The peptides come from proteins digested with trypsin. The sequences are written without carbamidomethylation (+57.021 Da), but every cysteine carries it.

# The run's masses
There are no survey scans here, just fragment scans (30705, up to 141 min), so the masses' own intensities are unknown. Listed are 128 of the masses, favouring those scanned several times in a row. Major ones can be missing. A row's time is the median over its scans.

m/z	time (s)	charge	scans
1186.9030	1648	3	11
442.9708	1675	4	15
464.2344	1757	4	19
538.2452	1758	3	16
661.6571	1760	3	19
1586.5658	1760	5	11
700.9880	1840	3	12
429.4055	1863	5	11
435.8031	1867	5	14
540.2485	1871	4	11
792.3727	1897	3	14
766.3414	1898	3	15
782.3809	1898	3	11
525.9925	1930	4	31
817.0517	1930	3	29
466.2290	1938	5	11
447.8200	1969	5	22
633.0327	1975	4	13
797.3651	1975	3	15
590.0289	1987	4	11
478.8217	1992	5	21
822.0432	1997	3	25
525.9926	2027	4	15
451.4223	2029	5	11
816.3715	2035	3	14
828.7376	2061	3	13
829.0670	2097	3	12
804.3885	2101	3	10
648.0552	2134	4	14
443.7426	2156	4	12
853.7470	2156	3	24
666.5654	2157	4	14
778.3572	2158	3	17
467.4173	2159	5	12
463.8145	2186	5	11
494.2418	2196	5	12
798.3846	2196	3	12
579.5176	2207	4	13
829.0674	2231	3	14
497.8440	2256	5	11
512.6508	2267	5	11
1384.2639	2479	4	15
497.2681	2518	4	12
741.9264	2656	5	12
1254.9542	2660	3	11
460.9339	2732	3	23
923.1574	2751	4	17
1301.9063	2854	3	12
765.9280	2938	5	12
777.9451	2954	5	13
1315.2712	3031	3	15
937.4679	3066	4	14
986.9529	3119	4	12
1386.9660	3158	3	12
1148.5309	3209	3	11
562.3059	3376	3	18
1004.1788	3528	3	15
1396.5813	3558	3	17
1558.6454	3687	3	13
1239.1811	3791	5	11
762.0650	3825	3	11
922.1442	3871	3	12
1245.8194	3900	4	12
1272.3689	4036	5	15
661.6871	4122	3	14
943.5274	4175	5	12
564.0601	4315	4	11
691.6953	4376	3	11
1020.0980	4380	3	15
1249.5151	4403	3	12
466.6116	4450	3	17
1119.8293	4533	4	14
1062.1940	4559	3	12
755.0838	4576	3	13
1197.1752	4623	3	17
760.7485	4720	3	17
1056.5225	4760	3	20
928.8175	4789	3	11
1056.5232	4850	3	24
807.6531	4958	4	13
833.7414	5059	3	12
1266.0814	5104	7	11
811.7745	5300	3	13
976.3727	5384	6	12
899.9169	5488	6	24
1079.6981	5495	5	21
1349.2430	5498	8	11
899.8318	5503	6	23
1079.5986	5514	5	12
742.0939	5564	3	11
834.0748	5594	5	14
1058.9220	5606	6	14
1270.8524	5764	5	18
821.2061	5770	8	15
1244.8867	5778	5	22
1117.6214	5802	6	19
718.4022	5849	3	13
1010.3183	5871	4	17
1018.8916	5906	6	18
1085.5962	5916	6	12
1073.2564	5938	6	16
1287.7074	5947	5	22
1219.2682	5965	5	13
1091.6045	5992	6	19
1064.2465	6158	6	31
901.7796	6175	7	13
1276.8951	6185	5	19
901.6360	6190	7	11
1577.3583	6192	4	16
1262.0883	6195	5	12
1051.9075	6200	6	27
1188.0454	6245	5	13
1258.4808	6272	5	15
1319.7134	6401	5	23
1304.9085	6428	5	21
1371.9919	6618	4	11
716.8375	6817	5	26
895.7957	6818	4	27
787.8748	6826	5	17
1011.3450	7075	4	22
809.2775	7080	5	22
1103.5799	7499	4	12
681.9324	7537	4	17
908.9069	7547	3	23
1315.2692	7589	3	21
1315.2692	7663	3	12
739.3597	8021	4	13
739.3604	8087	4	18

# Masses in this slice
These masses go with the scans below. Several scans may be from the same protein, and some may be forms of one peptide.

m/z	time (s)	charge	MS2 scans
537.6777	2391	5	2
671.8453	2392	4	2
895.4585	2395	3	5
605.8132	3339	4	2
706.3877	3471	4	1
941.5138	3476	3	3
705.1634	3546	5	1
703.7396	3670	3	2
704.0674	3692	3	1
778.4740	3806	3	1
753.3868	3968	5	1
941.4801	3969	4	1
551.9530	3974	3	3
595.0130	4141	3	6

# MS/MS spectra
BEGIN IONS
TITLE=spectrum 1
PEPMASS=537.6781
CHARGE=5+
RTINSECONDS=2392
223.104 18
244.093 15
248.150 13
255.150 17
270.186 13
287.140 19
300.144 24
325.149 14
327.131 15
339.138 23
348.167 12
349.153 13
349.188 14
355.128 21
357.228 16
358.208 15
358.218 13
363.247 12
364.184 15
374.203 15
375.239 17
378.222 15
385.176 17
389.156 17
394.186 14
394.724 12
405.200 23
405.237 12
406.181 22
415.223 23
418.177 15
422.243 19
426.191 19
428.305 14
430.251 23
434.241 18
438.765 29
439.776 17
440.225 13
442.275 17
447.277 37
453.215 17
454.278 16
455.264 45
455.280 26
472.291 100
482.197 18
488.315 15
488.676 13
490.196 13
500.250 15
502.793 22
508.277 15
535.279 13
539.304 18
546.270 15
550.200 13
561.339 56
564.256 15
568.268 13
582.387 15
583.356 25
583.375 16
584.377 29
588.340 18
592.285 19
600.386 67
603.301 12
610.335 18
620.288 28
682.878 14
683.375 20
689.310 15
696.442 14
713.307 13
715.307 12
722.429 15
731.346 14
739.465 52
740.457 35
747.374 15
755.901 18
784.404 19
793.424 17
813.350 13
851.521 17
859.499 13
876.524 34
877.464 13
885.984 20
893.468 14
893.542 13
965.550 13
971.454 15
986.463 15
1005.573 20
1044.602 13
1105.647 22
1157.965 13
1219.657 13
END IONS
Labelled peaks: y3 +SIR 375.239; y4 +P 472.291; y5 +K 600.386; y7 +HR 893.542; y7^2+ 447.277; y9^2+ +VE 561.339; y11^2+ +QD 682.878; b4 415.223; y3-H2O 357.228; y3-NH3 358.208; y4-H2O 454.278; y4-NH3 455.264; y5-H2O 582.387; y5-NH3 583.356; y6-NH3 739.465; y7-NH3 876.524; y7-NH3^2+ 438.765; y8-NH3 1005.573; y8-H2O^2+ 502.793; y10-NH3 1219.657; y10-NH3^2+ 610.335; y12-NH3^2+ 755.901; y13-NH3^2+ 784.404; int. GYQ 349.153; int. YGK 349.188; y11^2+ iso1 683.375
Ranked matches:
1) VVESSSYYGKGYQDVEHRKPSIR [90%]

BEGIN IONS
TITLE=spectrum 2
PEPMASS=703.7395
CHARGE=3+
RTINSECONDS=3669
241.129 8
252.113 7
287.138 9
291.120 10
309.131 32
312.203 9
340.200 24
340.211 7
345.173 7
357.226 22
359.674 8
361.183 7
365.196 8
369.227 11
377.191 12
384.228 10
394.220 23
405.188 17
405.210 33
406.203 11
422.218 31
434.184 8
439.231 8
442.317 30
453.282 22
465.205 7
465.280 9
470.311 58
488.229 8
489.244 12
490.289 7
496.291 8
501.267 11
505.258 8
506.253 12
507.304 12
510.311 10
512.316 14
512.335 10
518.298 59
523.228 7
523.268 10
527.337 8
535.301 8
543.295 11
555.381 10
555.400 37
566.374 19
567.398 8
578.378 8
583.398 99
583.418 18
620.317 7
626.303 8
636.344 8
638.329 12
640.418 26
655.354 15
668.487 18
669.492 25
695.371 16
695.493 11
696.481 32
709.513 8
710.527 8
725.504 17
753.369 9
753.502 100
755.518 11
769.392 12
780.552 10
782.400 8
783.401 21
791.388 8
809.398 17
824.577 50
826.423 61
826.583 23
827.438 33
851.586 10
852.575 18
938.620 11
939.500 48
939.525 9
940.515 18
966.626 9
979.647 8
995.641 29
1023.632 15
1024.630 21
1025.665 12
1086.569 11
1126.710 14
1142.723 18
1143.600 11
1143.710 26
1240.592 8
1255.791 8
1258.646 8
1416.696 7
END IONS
Labelled peaks: y3 +TER 405.210; y4 +L 518.298; y5 +H 655.354; y6 +N 769.392; y7 +G 826.423; y8 +I 939.500; y9 +F 1086.569; y10 +G 1143.600; b3 +TRV 357.226; b4 +L 470.311; b5 +I 583.398; b6 +L 696.481; b7 +G 753.502; b8 +V 852.575; b9 +N 966.626; b10 +G 1023.632; b10^2+ 512.316; y2-NH3 287.138; y4-NH3 501.267; y5-NH3 638.329; y7-NH3 809.398; y11-NH3 1240.592; y11-H2O^2+ 620.317; b2-NH3 241.129; b3-NH3 340.200; b4-NH3 453.282; b5-NH3 566.374; a4 442.317; a5 555.400; a6 668.487; a7 725.504; a8 824.577; a9 938.620; a10 995.641; int. NH 252.113; int. GNH 309.131; int. NHL 365.196; int. LGVN 384.228; int. IGNH 422.218
Ranked matches:
1) TRVLILGVNGFIGNHLTER [99%]

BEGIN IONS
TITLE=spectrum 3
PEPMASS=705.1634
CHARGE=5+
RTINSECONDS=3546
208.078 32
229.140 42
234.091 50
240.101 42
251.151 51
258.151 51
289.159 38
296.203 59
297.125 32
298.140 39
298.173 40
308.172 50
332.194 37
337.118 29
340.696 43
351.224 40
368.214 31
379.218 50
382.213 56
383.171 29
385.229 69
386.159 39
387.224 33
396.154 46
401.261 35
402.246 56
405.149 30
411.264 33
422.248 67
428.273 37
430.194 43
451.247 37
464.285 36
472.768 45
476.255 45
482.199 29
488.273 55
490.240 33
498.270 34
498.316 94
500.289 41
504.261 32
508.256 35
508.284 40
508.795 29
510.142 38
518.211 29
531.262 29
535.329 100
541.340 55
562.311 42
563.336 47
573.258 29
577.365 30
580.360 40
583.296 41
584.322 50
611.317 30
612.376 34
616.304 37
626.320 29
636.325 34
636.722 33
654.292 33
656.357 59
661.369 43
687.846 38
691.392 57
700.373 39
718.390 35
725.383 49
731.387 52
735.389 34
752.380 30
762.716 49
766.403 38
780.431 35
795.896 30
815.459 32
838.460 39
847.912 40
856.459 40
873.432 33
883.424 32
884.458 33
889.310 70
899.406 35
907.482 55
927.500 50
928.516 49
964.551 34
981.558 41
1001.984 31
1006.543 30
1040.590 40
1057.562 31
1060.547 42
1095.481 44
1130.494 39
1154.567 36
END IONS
Labelled peaks: y2 +NR 289.159; y3 +L 402.246; y8^2+ 472.768; y12^2+ 687.846; y13^2+ +E 752.380; y14^2+ +S 795.896; b6 563.336; b7 +Q 691.392; y5-NH3 656.357; y7-NH3 856.459; y8-NH3 927.500
Ranked matches:
1) AAGLHLQESIAEQGALRDASESDVEASLDRLNR [90%]

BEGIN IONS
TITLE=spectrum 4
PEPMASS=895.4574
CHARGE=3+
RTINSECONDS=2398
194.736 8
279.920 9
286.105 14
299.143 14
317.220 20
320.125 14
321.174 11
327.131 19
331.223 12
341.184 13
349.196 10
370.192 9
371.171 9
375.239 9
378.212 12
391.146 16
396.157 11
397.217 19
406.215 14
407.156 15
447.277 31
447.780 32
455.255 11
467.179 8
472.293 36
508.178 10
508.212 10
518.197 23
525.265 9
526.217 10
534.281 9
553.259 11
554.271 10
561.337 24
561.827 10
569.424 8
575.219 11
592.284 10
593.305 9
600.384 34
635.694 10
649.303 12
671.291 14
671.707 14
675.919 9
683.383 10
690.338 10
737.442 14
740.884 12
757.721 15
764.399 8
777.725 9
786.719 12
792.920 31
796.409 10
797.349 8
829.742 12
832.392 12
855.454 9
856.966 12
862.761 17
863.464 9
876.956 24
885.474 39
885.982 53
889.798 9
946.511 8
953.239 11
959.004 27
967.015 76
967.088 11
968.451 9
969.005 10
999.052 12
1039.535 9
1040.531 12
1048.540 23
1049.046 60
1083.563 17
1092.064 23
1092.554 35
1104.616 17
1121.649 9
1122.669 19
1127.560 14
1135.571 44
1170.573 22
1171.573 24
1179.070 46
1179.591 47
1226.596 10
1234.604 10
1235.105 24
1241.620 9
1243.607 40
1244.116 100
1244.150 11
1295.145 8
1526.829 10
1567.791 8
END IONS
The same neutral mass as scan 1, in a different charge state and at about the same time. The peaks in common include that scan's y3, y4, y5, y7^2+ and y9^2+.
Labelled peaks: y3 +SIR 375.239; y4 +P 472.293; y5 +K 600.384; y7^2+ +HR 447.277; y9 +VE 1121.649; y9^2+ 561.337; y12^2+ +YQD 764.399; y13^2+ +G 792.920; y14^2+ +K 856.966; y15^2+ +G 885.474; y16^2+ +Y 967.015; y17^2+ +Y 1048.540; y18^2+ +S 1092.064; y19^2+ +S 1135.571; y20^2+ +S 1179.070; y21^2+ +E 1243.607; y4-NH3 455.255; y9-NH3 1104.616; y13-NH3 1567.791; y15-NH3^2+ 876.956; y17-H2O^2+ 1039.535; y20-NH3^2+ 1170.573; y21-H2O^2+ 1234.604; y21-NH3^2+ 1235.105; int. ESSS 391.146; int. YQD 407.156; y7^2+ iso1 447.780; y15^2+ iso1 885.982; y21^2+ iso1 1244.116
Ranked matches:
1) VVESSSYYGKGYQDVEHRKPSIR [99%]

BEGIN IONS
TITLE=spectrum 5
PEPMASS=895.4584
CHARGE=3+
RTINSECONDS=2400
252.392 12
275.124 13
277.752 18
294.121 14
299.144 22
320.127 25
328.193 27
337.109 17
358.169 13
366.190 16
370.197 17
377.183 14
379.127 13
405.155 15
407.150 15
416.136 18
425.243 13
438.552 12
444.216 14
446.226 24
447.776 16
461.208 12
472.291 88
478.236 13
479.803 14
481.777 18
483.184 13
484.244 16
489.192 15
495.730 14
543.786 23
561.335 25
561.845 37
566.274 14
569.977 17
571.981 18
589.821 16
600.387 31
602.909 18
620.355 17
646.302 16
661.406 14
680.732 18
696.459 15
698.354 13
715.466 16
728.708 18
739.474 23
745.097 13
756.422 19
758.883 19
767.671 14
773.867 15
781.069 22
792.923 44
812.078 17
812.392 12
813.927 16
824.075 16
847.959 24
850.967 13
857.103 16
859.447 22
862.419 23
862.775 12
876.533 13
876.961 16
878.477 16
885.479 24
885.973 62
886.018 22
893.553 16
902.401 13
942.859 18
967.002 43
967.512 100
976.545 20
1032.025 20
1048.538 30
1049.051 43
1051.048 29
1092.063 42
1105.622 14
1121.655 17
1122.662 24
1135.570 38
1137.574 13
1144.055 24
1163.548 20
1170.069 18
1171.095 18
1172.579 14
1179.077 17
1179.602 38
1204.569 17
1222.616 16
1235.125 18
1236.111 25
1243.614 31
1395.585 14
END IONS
The same neutral mass as scan 1, in a different charge state and at about the same time. Recurring here: that scan's y4, y5, y7 and y9^2+.
Labelled peaks: y4 472.291; y5 +K 600.387; y7 +HR 893.553; y9 +VE 1121.655; y9^2+ 561.335; y13^2+ 792.923; y15^2+ +GK 885.479; y16^2+ +Y 967.002; y17^2+ +Y 1048.538; y18^2+ +S 1092.063; y19^2+ +S 1135.570; y20^2+ +S 1179.077; y21^2+ +E 1243.614; b3 +VVE 328.193; y6-NH3 739.474; y7-NH3 876.533; y14-H2O^2+ 847.959; y15-NH3^2+ 876.961; y20-H2O^2+ 1170.069; b5-H2O 484.244
Ranked matches:
1) VVESSSYYGKGYQDVEHRKPSIR [99%]

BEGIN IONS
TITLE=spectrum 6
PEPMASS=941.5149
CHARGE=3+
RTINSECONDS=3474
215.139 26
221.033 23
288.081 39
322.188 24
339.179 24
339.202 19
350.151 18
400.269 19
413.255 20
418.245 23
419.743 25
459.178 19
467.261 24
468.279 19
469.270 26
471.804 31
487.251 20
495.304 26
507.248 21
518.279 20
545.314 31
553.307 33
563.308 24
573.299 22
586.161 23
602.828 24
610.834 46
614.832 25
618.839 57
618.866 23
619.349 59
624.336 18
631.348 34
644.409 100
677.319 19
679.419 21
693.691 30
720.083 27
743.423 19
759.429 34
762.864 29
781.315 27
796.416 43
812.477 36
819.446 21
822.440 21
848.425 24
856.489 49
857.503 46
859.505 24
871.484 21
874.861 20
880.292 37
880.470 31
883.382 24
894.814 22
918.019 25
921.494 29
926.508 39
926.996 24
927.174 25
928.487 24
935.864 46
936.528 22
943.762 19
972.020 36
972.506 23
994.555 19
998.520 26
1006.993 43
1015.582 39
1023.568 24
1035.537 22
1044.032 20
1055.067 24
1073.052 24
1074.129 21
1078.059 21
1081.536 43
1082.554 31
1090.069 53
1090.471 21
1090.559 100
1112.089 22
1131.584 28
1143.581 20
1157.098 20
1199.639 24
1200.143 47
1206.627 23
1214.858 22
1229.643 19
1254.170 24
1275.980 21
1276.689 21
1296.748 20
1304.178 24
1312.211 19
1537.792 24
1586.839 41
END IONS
Labelled peaks: y6 644.409; y7 +D 759.429; y8 +P 856.489; y11^2+ +SRH 618.839; y17^2+ 926.996; y19^2+ +AY 1044.032; b6 679.419; b15 1586.839; b20^2+ 1090.069; y4-NH3 413.255; y8-H2O^2+ 419.743; y19-NH3^2+ 1035.537; b20-NH3^2+ 1081.536; b21-H2O^2+ 1131.584
Ranked matches:
1) AIPQLRGAYGTVIMDSRHPDTLLAAR [90%]

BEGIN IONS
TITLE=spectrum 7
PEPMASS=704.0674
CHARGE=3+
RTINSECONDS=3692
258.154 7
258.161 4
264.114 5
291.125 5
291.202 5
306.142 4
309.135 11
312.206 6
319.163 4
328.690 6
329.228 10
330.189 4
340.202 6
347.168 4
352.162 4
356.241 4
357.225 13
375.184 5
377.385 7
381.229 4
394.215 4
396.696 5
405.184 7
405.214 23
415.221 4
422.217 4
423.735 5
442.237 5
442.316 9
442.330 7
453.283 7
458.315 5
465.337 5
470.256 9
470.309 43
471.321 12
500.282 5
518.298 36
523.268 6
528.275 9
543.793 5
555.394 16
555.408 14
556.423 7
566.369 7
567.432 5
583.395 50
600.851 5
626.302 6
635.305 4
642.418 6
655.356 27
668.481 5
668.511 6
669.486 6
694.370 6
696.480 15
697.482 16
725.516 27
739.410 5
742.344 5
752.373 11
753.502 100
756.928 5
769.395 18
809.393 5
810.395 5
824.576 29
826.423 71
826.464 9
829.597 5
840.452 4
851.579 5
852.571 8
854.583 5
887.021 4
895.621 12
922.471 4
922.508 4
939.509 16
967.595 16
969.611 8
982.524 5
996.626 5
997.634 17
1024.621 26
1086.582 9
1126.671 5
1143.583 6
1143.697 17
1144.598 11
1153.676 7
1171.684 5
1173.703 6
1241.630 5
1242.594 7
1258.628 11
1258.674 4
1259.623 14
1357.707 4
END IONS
Against scan 2, the neutral mass is about 0.98 Da heavier. Recurring here: scan 2's y3, y4, y5, y6, y7, y8, y9 and y10. Moved by the same mass: that scan's b9 to 967.595, b10 to 1024.621.
Labelled peaks: y3 +TER 405.214; y4 +L 518.298; y5 +H 655.356; y6 +N 769.395; y7 +G 826.423; y8 +I 939.509; y8^2+ 470.256; y9 +F 1086.582; y9^2+ 543.793; y10 +G 1143.583; y11 +N[+0.9840] 1258.628; y12 +V 1357.707; b2 +TR 258.154; b3 +V 357.225; b4 +L 470.309; b5 +I 583.395; b6 +L 696.480; b7 +G 753.502; b8 +V 852.571; b9 +N[+0.9840] 967.595; b10 +G 1024.621; b11 +F 1171.684; y4-H2O 500.282; y6-NH3 752.373; y7-NH3 809.393; y8-NH3 922.471; b3-NH3 340.202; b4-NH3 453.283; b5-NH3 566.369; b11-H2O 1153.676; a3 329.228; a4 442.316; a6 668.481; a8 824.576; a10 996.626; a11 1143.697; int. IGNH 422.217; y11 iso1 1259.623
Ranked matches:
1) TRVLILGVN[+0.9840]GFIGNHLTER [99%]

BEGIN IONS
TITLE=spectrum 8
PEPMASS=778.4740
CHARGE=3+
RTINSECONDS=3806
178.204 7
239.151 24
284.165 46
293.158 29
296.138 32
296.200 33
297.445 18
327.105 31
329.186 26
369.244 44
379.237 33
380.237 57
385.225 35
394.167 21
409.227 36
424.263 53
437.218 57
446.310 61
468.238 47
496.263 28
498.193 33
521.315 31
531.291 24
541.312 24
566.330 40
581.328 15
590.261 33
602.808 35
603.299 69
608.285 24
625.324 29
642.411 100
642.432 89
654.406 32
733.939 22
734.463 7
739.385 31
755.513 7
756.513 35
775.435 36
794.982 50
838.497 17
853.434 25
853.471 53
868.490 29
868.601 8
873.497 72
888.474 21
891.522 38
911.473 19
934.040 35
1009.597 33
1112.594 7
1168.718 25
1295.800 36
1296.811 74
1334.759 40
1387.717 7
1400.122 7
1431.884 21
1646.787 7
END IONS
Labelled peaks: y6 642.411; y7 +L 755.513; y8 +L 868.601; y12 1295.800; b8 868.490; y7-H2O^2+ 369.244
Ranked matches:
1) LLQLSQGQAVKGNQLLPVSLVK [60%]
2) something unlisted [40%]

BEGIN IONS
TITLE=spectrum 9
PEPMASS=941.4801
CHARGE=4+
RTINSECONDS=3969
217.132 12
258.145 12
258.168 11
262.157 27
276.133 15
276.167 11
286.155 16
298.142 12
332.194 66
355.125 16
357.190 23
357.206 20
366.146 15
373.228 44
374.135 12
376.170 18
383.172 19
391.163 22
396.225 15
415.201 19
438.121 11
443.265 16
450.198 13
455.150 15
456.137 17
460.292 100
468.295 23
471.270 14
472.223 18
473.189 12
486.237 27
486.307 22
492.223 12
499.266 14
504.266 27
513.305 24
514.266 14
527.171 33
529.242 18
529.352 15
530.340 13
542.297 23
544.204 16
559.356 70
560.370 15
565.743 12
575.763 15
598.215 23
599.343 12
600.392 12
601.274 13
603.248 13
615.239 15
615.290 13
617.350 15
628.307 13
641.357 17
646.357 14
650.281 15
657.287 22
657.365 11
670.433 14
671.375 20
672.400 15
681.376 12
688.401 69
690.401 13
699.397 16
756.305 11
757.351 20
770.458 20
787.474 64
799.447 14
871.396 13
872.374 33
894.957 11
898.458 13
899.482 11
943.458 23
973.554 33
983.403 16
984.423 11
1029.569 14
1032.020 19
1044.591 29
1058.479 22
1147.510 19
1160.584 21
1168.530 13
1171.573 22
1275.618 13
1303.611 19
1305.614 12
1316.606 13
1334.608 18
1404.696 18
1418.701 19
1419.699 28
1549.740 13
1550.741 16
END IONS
Labelled peaks: y3 +GQK 332.194; y4 +K 460.292; y5 +V 559.356; y6 +E 688.401; y7 +V 787.474; y8 +W 973.554; y9 +A 1044.591; b2 +FQ 276.133; b3 +D 391.163; b9 1147.510; b17^2+ 1032.020; y2-NH3 258.145; y4-NH3 443.265; y6-NH3 671.375; y17-H2O^2+ 898.458; b3-NH3 374.135; b9-NH3^2+ 565.743; int. MPF 376.170; int. WVE 415.201; int. DAWV 472.223; int. DEEV 473.189; int. AWVE 486.237; int. PFKI 486.307; int. VQRD 499.266; int. MPFK 504.266; int. WVEV 514.266; int. PFKIIA 670.433
Ranked matches:
1) FQDEEVQRDVSIMPFKIIAADNGDAWVEVKGQK [90%]

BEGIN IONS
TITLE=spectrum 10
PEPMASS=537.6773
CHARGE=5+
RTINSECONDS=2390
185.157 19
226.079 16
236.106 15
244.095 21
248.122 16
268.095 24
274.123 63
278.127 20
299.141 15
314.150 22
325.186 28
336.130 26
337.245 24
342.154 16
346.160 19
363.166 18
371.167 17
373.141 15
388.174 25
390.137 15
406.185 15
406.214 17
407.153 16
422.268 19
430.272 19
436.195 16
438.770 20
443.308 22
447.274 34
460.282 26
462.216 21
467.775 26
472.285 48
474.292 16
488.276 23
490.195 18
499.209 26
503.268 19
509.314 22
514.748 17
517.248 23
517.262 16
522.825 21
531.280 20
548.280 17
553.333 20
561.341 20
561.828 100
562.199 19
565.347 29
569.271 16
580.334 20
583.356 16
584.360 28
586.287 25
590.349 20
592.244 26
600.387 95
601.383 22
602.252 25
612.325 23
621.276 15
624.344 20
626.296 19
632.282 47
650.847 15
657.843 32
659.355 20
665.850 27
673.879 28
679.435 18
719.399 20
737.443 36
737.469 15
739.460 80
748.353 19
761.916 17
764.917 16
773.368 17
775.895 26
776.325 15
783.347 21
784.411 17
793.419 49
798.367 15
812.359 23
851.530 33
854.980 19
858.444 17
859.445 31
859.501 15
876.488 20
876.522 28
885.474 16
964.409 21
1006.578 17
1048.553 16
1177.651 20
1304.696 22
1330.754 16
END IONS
Same neutral mass as scan 4, in a different charge state and at about the same time. The peaks in common include scan 4's y4, y5, y7^2+, y9^2+, y15^2+ and y17^2+.
Labelled peaks: y4 472.285; y5 +K 600.387; y7^2+ +HR 447.274; y9^2+ +VE 561.341; y15^2+ 885.474; y17^2+ +YY 1048.553; y5-NH3 583.356; y6-NH3 739.460; y7-NH3 876.522; y7-NH3^2+ 438.770; y11-H2O^2+ 673.879; y13-NH3^2+ 784.411
Ranked matches:
1) VVESSSYYGKGYQDVEHRKPSIR [90%]

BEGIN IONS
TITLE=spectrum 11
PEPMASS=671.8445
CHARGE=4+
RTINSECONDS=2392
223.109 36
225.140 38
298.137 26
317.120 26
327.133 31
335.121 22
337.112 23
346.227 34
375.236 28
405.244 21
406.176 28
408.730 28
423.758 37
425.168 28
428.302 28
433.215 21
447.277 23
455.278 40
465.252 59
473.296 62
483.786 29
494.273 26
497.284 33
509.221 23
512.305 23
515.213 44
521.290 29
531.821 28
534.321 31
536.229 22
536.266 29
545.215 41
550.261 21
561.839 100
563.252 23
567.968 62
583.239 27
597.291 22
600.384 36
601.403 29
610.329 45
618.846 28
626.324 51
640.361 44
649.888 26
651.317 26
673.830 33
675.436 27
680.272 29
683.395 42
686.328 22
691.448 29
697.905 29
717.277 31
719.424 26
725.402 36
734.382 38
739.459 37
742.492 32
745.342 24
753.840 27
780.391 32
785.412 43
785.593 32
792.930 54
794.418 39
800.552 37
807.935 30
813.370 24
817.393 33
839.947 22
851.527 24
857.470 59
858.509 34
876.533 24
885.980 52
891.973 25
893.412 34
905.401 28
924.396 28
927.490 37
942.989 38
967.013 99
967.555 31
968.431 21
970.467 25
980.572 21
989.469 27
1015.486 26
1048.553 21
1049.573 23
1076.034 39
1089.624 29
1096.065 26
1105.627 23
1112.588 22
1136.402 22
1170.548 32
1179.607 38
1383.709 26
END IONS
The same neutral mass as scan 10, at another charge and at about the same time. Recurring here: that scan's y5, y7^2+ and y17^2+.
Labelled peaks: y3 +SIR 375.236; y5 +KP 600.384; y7^2+ +HR 447.277; y10^2+ +DVE 618.846; y16^2+ 967.013; y17^2+ +Y 1048.553; y6-NH3 739.459; y10-NH3^2+ 610.329
Ranked matches:
1) VVESSSYYGKGYQDVEHRKPSIR [90%]

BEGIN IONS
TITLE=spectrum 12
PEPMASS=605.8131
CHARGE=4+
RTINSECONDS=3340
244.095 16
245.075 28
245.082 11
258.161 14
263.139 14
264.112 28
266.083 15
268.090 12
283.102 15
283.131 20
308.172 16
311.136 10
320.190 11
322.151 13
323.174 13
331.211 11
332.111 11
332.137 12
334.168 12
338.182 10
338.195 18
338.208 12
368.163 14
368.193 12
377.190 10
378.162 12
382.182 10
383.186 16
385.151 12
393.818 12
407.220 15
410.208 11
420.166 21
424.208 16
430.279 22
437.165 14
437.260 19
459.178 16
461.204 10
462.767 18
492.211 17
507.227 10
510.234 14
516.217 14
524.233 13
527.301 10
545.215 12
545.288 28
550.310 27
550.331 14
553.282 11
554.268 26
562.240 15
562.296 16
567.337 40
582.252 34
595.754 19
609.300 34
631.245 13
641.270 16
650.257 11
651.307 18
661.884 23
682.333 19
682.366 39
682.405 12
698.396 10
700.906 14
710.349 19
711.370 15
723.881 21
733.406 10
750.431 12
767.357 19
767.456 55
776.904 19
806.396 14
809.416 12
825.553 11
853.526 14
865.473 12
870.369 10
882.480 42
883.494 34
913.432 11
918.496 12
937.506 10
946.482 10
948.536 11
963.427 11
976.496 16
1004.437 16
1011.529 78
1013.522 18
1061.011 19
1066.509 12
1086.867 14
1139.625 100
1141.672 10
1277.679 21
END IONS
Labelled peaks: y3 +GVR 331.211; y4 +V 430.279; y5 +H 567.337; y7 +SI 767.456; y8 +D 882.480; y9 +E 1011.529; y10 +K 1139.625; y5-NH3 550.310; y7-NH3 750.431; int. GGE 244.095; int. EDS 332.111; int. SIH 338.182; int. HKED 510.234
Ranked matches:
1) GLLGGEAWSSWHKEDSIHVGVR [90%]

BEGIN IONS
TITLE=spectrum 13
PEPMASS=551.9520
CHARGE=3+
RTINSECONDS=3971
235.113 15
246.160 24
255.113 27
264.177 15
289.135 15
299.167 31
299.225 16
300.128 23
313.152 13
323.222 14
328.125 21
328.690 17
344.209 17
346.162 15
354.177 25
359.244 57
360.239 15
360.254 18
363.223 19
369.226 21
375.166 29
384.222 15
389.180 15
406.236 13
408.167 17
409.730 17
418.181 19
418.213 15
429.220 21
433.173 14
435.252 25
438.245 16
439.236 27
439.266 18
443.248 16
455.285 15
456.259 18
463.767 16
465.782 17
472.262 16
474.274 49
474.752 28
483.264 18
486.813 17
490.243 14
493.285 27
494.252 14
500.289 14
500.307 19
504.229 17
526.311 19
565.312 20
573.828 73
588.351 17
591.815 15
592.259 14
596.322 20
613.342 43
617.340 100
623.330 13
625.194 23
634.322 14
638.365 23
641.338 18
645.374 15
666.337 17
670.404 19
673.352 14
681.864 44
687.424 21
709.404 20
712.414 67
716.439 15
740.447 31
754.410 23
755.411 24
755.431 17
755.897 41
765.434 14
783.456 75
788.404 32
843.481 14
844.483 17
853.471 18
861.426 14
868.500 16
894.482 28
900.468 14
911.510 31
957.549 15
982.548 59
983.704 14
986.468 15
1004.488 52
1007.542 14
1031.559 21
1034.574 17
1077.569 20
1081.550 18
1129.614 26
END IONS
Labelled peaks: y2 +AR 246.160; y3 +I 359.244; y4 +D 474.274; y9^2+ 500.289; y10^2+ +F 573.828; y11^2+ +S 617.340; y12^2+ +E 681.864; y13^2+ +F 755.411; y4-H2O 456.259; y5-NH3 613.342; y6-NH3 712.414; y7-NH3 783.456; y8-NH3 911.510; y9-NH3 982.548; y10-NH3 1129.614; y10-NH3^2+ 565.312; y12-NH3^2+ 673.352; int. FAQA 418.213
Ranked matches:
1) GSFESFAQAVRDIAR [99%]

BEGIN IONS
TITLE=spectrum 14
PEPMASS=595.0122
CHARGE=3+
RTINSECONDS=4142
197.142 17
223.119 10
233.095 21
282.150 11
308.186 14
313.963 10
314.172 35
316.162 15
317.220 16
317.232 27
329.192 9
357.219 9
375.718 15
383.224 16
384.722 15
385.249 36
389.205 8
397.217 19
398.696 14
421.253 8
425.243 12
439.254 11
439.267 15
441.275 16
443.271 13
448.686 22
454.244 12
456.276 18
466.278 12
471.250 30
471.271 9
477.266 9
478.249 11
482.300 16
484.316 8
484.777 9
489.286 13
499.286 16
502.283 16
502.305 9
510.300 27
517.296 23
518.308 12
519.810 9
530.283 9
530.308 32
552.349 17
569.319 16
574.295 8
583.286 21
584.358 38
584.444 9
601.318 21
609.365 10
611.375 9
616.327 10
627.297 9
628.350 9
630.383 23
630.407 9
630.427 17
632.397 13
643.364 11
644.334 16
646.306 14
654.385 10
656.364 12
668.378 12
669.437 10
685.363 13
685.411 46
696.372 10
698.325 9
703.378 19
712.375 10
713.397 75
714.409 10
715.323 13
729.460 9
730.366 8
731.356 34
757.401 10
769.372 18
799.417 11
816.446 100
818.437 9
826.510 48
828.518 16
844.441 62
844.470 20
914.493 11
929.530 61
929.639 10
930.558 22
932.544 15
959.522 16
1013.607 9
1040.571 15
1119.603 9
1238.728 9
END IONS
Labelled peaks: y3 +VAK 317.220; y5 +EA 517.296; y6 +L 630.383; y7 +V 729.460; y8 +P 826.510; b5 584.358; b6 +E 713.397; b7 +M 844.441; y5-H2O 499.286; b6-NH3 696.372; a7 816.446
Ranked matches:
1) ISNIREMLPVLEAVAK [90%]
2) ISNRIEMLPVLEAVAK [10%]

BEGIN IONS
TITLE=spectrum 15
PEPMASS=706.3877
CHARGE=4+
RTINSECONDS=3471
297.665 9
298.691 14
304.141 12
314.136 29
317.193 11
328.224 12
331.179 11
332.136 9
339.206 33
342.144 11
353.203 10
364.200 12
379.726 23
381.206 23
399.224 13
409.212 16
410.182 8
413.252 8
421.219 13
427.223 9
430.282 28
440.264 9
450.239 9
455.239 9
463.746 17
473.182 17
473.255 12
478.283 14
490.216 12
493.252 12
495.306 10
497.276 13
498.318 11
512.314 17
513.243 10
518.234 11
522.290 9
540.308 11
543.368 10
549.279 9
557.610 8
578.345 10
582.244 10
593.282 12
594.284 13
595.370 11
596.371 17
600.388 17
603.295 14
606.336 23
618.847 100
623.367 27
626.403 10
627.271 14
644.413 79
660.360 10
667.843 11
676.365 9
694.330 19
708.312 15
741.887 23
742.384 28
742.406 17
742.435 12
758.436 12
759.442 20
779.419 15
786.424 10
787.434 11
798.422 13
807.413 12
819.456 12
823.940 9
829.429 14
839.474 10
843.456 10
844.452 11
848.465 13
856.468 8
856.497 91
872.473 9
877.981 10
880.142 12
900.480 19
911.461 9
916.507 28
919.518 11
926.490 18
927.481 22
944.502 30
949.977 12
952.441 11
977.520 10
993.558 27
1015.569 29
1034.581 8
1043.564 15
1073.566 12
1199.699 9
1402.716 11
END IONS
The same neutral mass as scan 6, in a different charge state and at about the same time. The peaks in common include that scan's y6, y7, y8 and y11^2+.
Labelled peaks: y3 +AAR 317.193; y4 +L 430.282; y5 +L 543.368; y6 +T 644.413; y7 +D 759.442; y8 +P 856.497; y9 +H 993.558; y9^2+ 497.276; y11^2+ +SR 618.847; y12^2+ +D 676.365; y13^2+ +M 741.887; y14^2+ +I 798.422; y24^3+ 880.142; y24^4+ 660.360; y4-NH3 413.252; y6-H2O 626.403; y7-NH3 742.406; y8-NH3 839.474; y12-NH3^2+ 667.843; int. PDT 314.136; int. TLL 328.224; int. IPQ 339.206; int. SRH 381.206; int. PDTL 427.223; int. MDSR 490.216; int. PQLR 495.306; int. PDTLL 540.308; int. PQLRGA 623.367; y13^2+ iso1 742.384
Ranked matches:
1) AIPQLRGAYGTVIMDSRHPDTLLAAR [90%]

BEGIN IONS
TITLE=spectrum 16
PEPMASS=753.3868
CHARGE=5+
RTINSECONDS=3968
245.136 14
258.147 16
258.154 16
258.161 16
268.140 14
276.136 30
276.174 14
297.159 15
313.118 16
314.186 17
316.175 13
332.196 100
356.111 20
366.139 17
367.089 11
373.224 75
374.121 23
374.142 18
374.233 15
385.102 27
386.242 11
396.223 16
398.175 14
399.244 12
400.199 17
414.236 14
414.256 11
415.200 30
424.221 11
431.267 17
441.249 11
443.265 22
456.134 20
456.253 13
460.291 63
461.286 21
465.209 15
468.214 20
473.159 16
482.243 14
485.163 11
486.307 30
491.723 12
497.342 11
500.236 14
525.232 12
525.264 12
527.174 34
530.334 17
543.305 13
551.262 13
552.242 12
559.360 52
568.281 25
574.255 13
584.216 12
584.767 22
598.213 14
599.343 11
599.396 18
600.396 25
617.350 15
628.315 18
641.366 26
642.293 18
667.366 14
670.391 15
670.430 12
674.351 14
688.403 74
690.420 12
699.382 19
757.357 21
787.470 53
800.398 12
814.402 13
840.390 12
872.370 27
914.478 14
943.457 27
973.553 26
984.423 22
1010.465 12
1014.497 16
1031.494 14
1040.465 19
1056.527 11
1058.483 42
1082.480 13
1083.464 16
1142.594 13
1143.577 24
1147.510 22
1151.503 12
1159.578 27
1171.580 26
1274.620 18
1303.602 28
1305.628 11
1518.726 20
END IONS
Same neutral mass as scan 9, in a different charge state and at about the same time. The peaks in common include that scan's b2, b9, y3, y4, y5, y6, y7 and y8.
Labelled peaks: y3 +GQK 332.196; y4 +K 460.291; y5 +V 559.360; y6 +E 688.403; y7 +V 787.470; y8 +W 973.553; b2 +FQ 276.136; b9 1147.510; b9^2+ 574.255; y2-NH3 258.147; y3-H2O 314.186; y4-NH3 443.265; y6-H2O 670.391; y10-NH3 1142.594; int. DEE-H2O 356.111; int. PFK 373.224; int. DEE 374.121; int. QRD 400.199; int. EVKG 414.236; int. WVE 415.200; int. PFKII 599.396; int. PFKIIA 670.430
Ranked matches:
1) FQDEEVQRDVSIMPFKIIAADNGDAWVEVKGQK [90%]

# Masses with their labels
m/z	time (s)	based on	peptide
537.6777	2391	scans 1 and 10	VVESSSYYGKGYQDVEHRKPSIR
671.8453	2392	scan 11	VVESSSYYGKGYQDVEHRKPSIR
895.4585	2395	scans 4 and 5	VVESSSYYGKGYQDVEHRKPSIR
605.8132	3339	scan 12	GLLGGEAWSSWHKEDSIHVGVR
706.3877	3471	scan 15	AIPQLRGAYGTVIMDSRHPDTLLAAR
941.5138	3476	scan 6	AIPQLRGAYGTVIMDSRHPDTLLAAR
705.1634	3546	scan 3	AAGLHLQESIAEQGALRDASESDVEASLDRLNR
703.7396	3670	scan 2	TRVLILGVNGFIGNHLTER
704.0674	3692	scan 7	TRVLILGVN[+0.9840]GFIGNHLTER
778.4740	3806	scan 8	LLQLSQGQAVKGNQLLPVSLVK (uncertain)
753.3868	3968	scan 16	FQDEEVQRDVSIMPFKIIAADNGDAWVEVKGQK
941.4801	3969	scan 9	FQDEEVQRDVSIMPFKIIAADNGDAWVEVKGQK
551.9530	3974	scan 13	GSFESFAQAVRDIAR
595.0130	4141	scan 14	ISNIREMLPVLEAVAK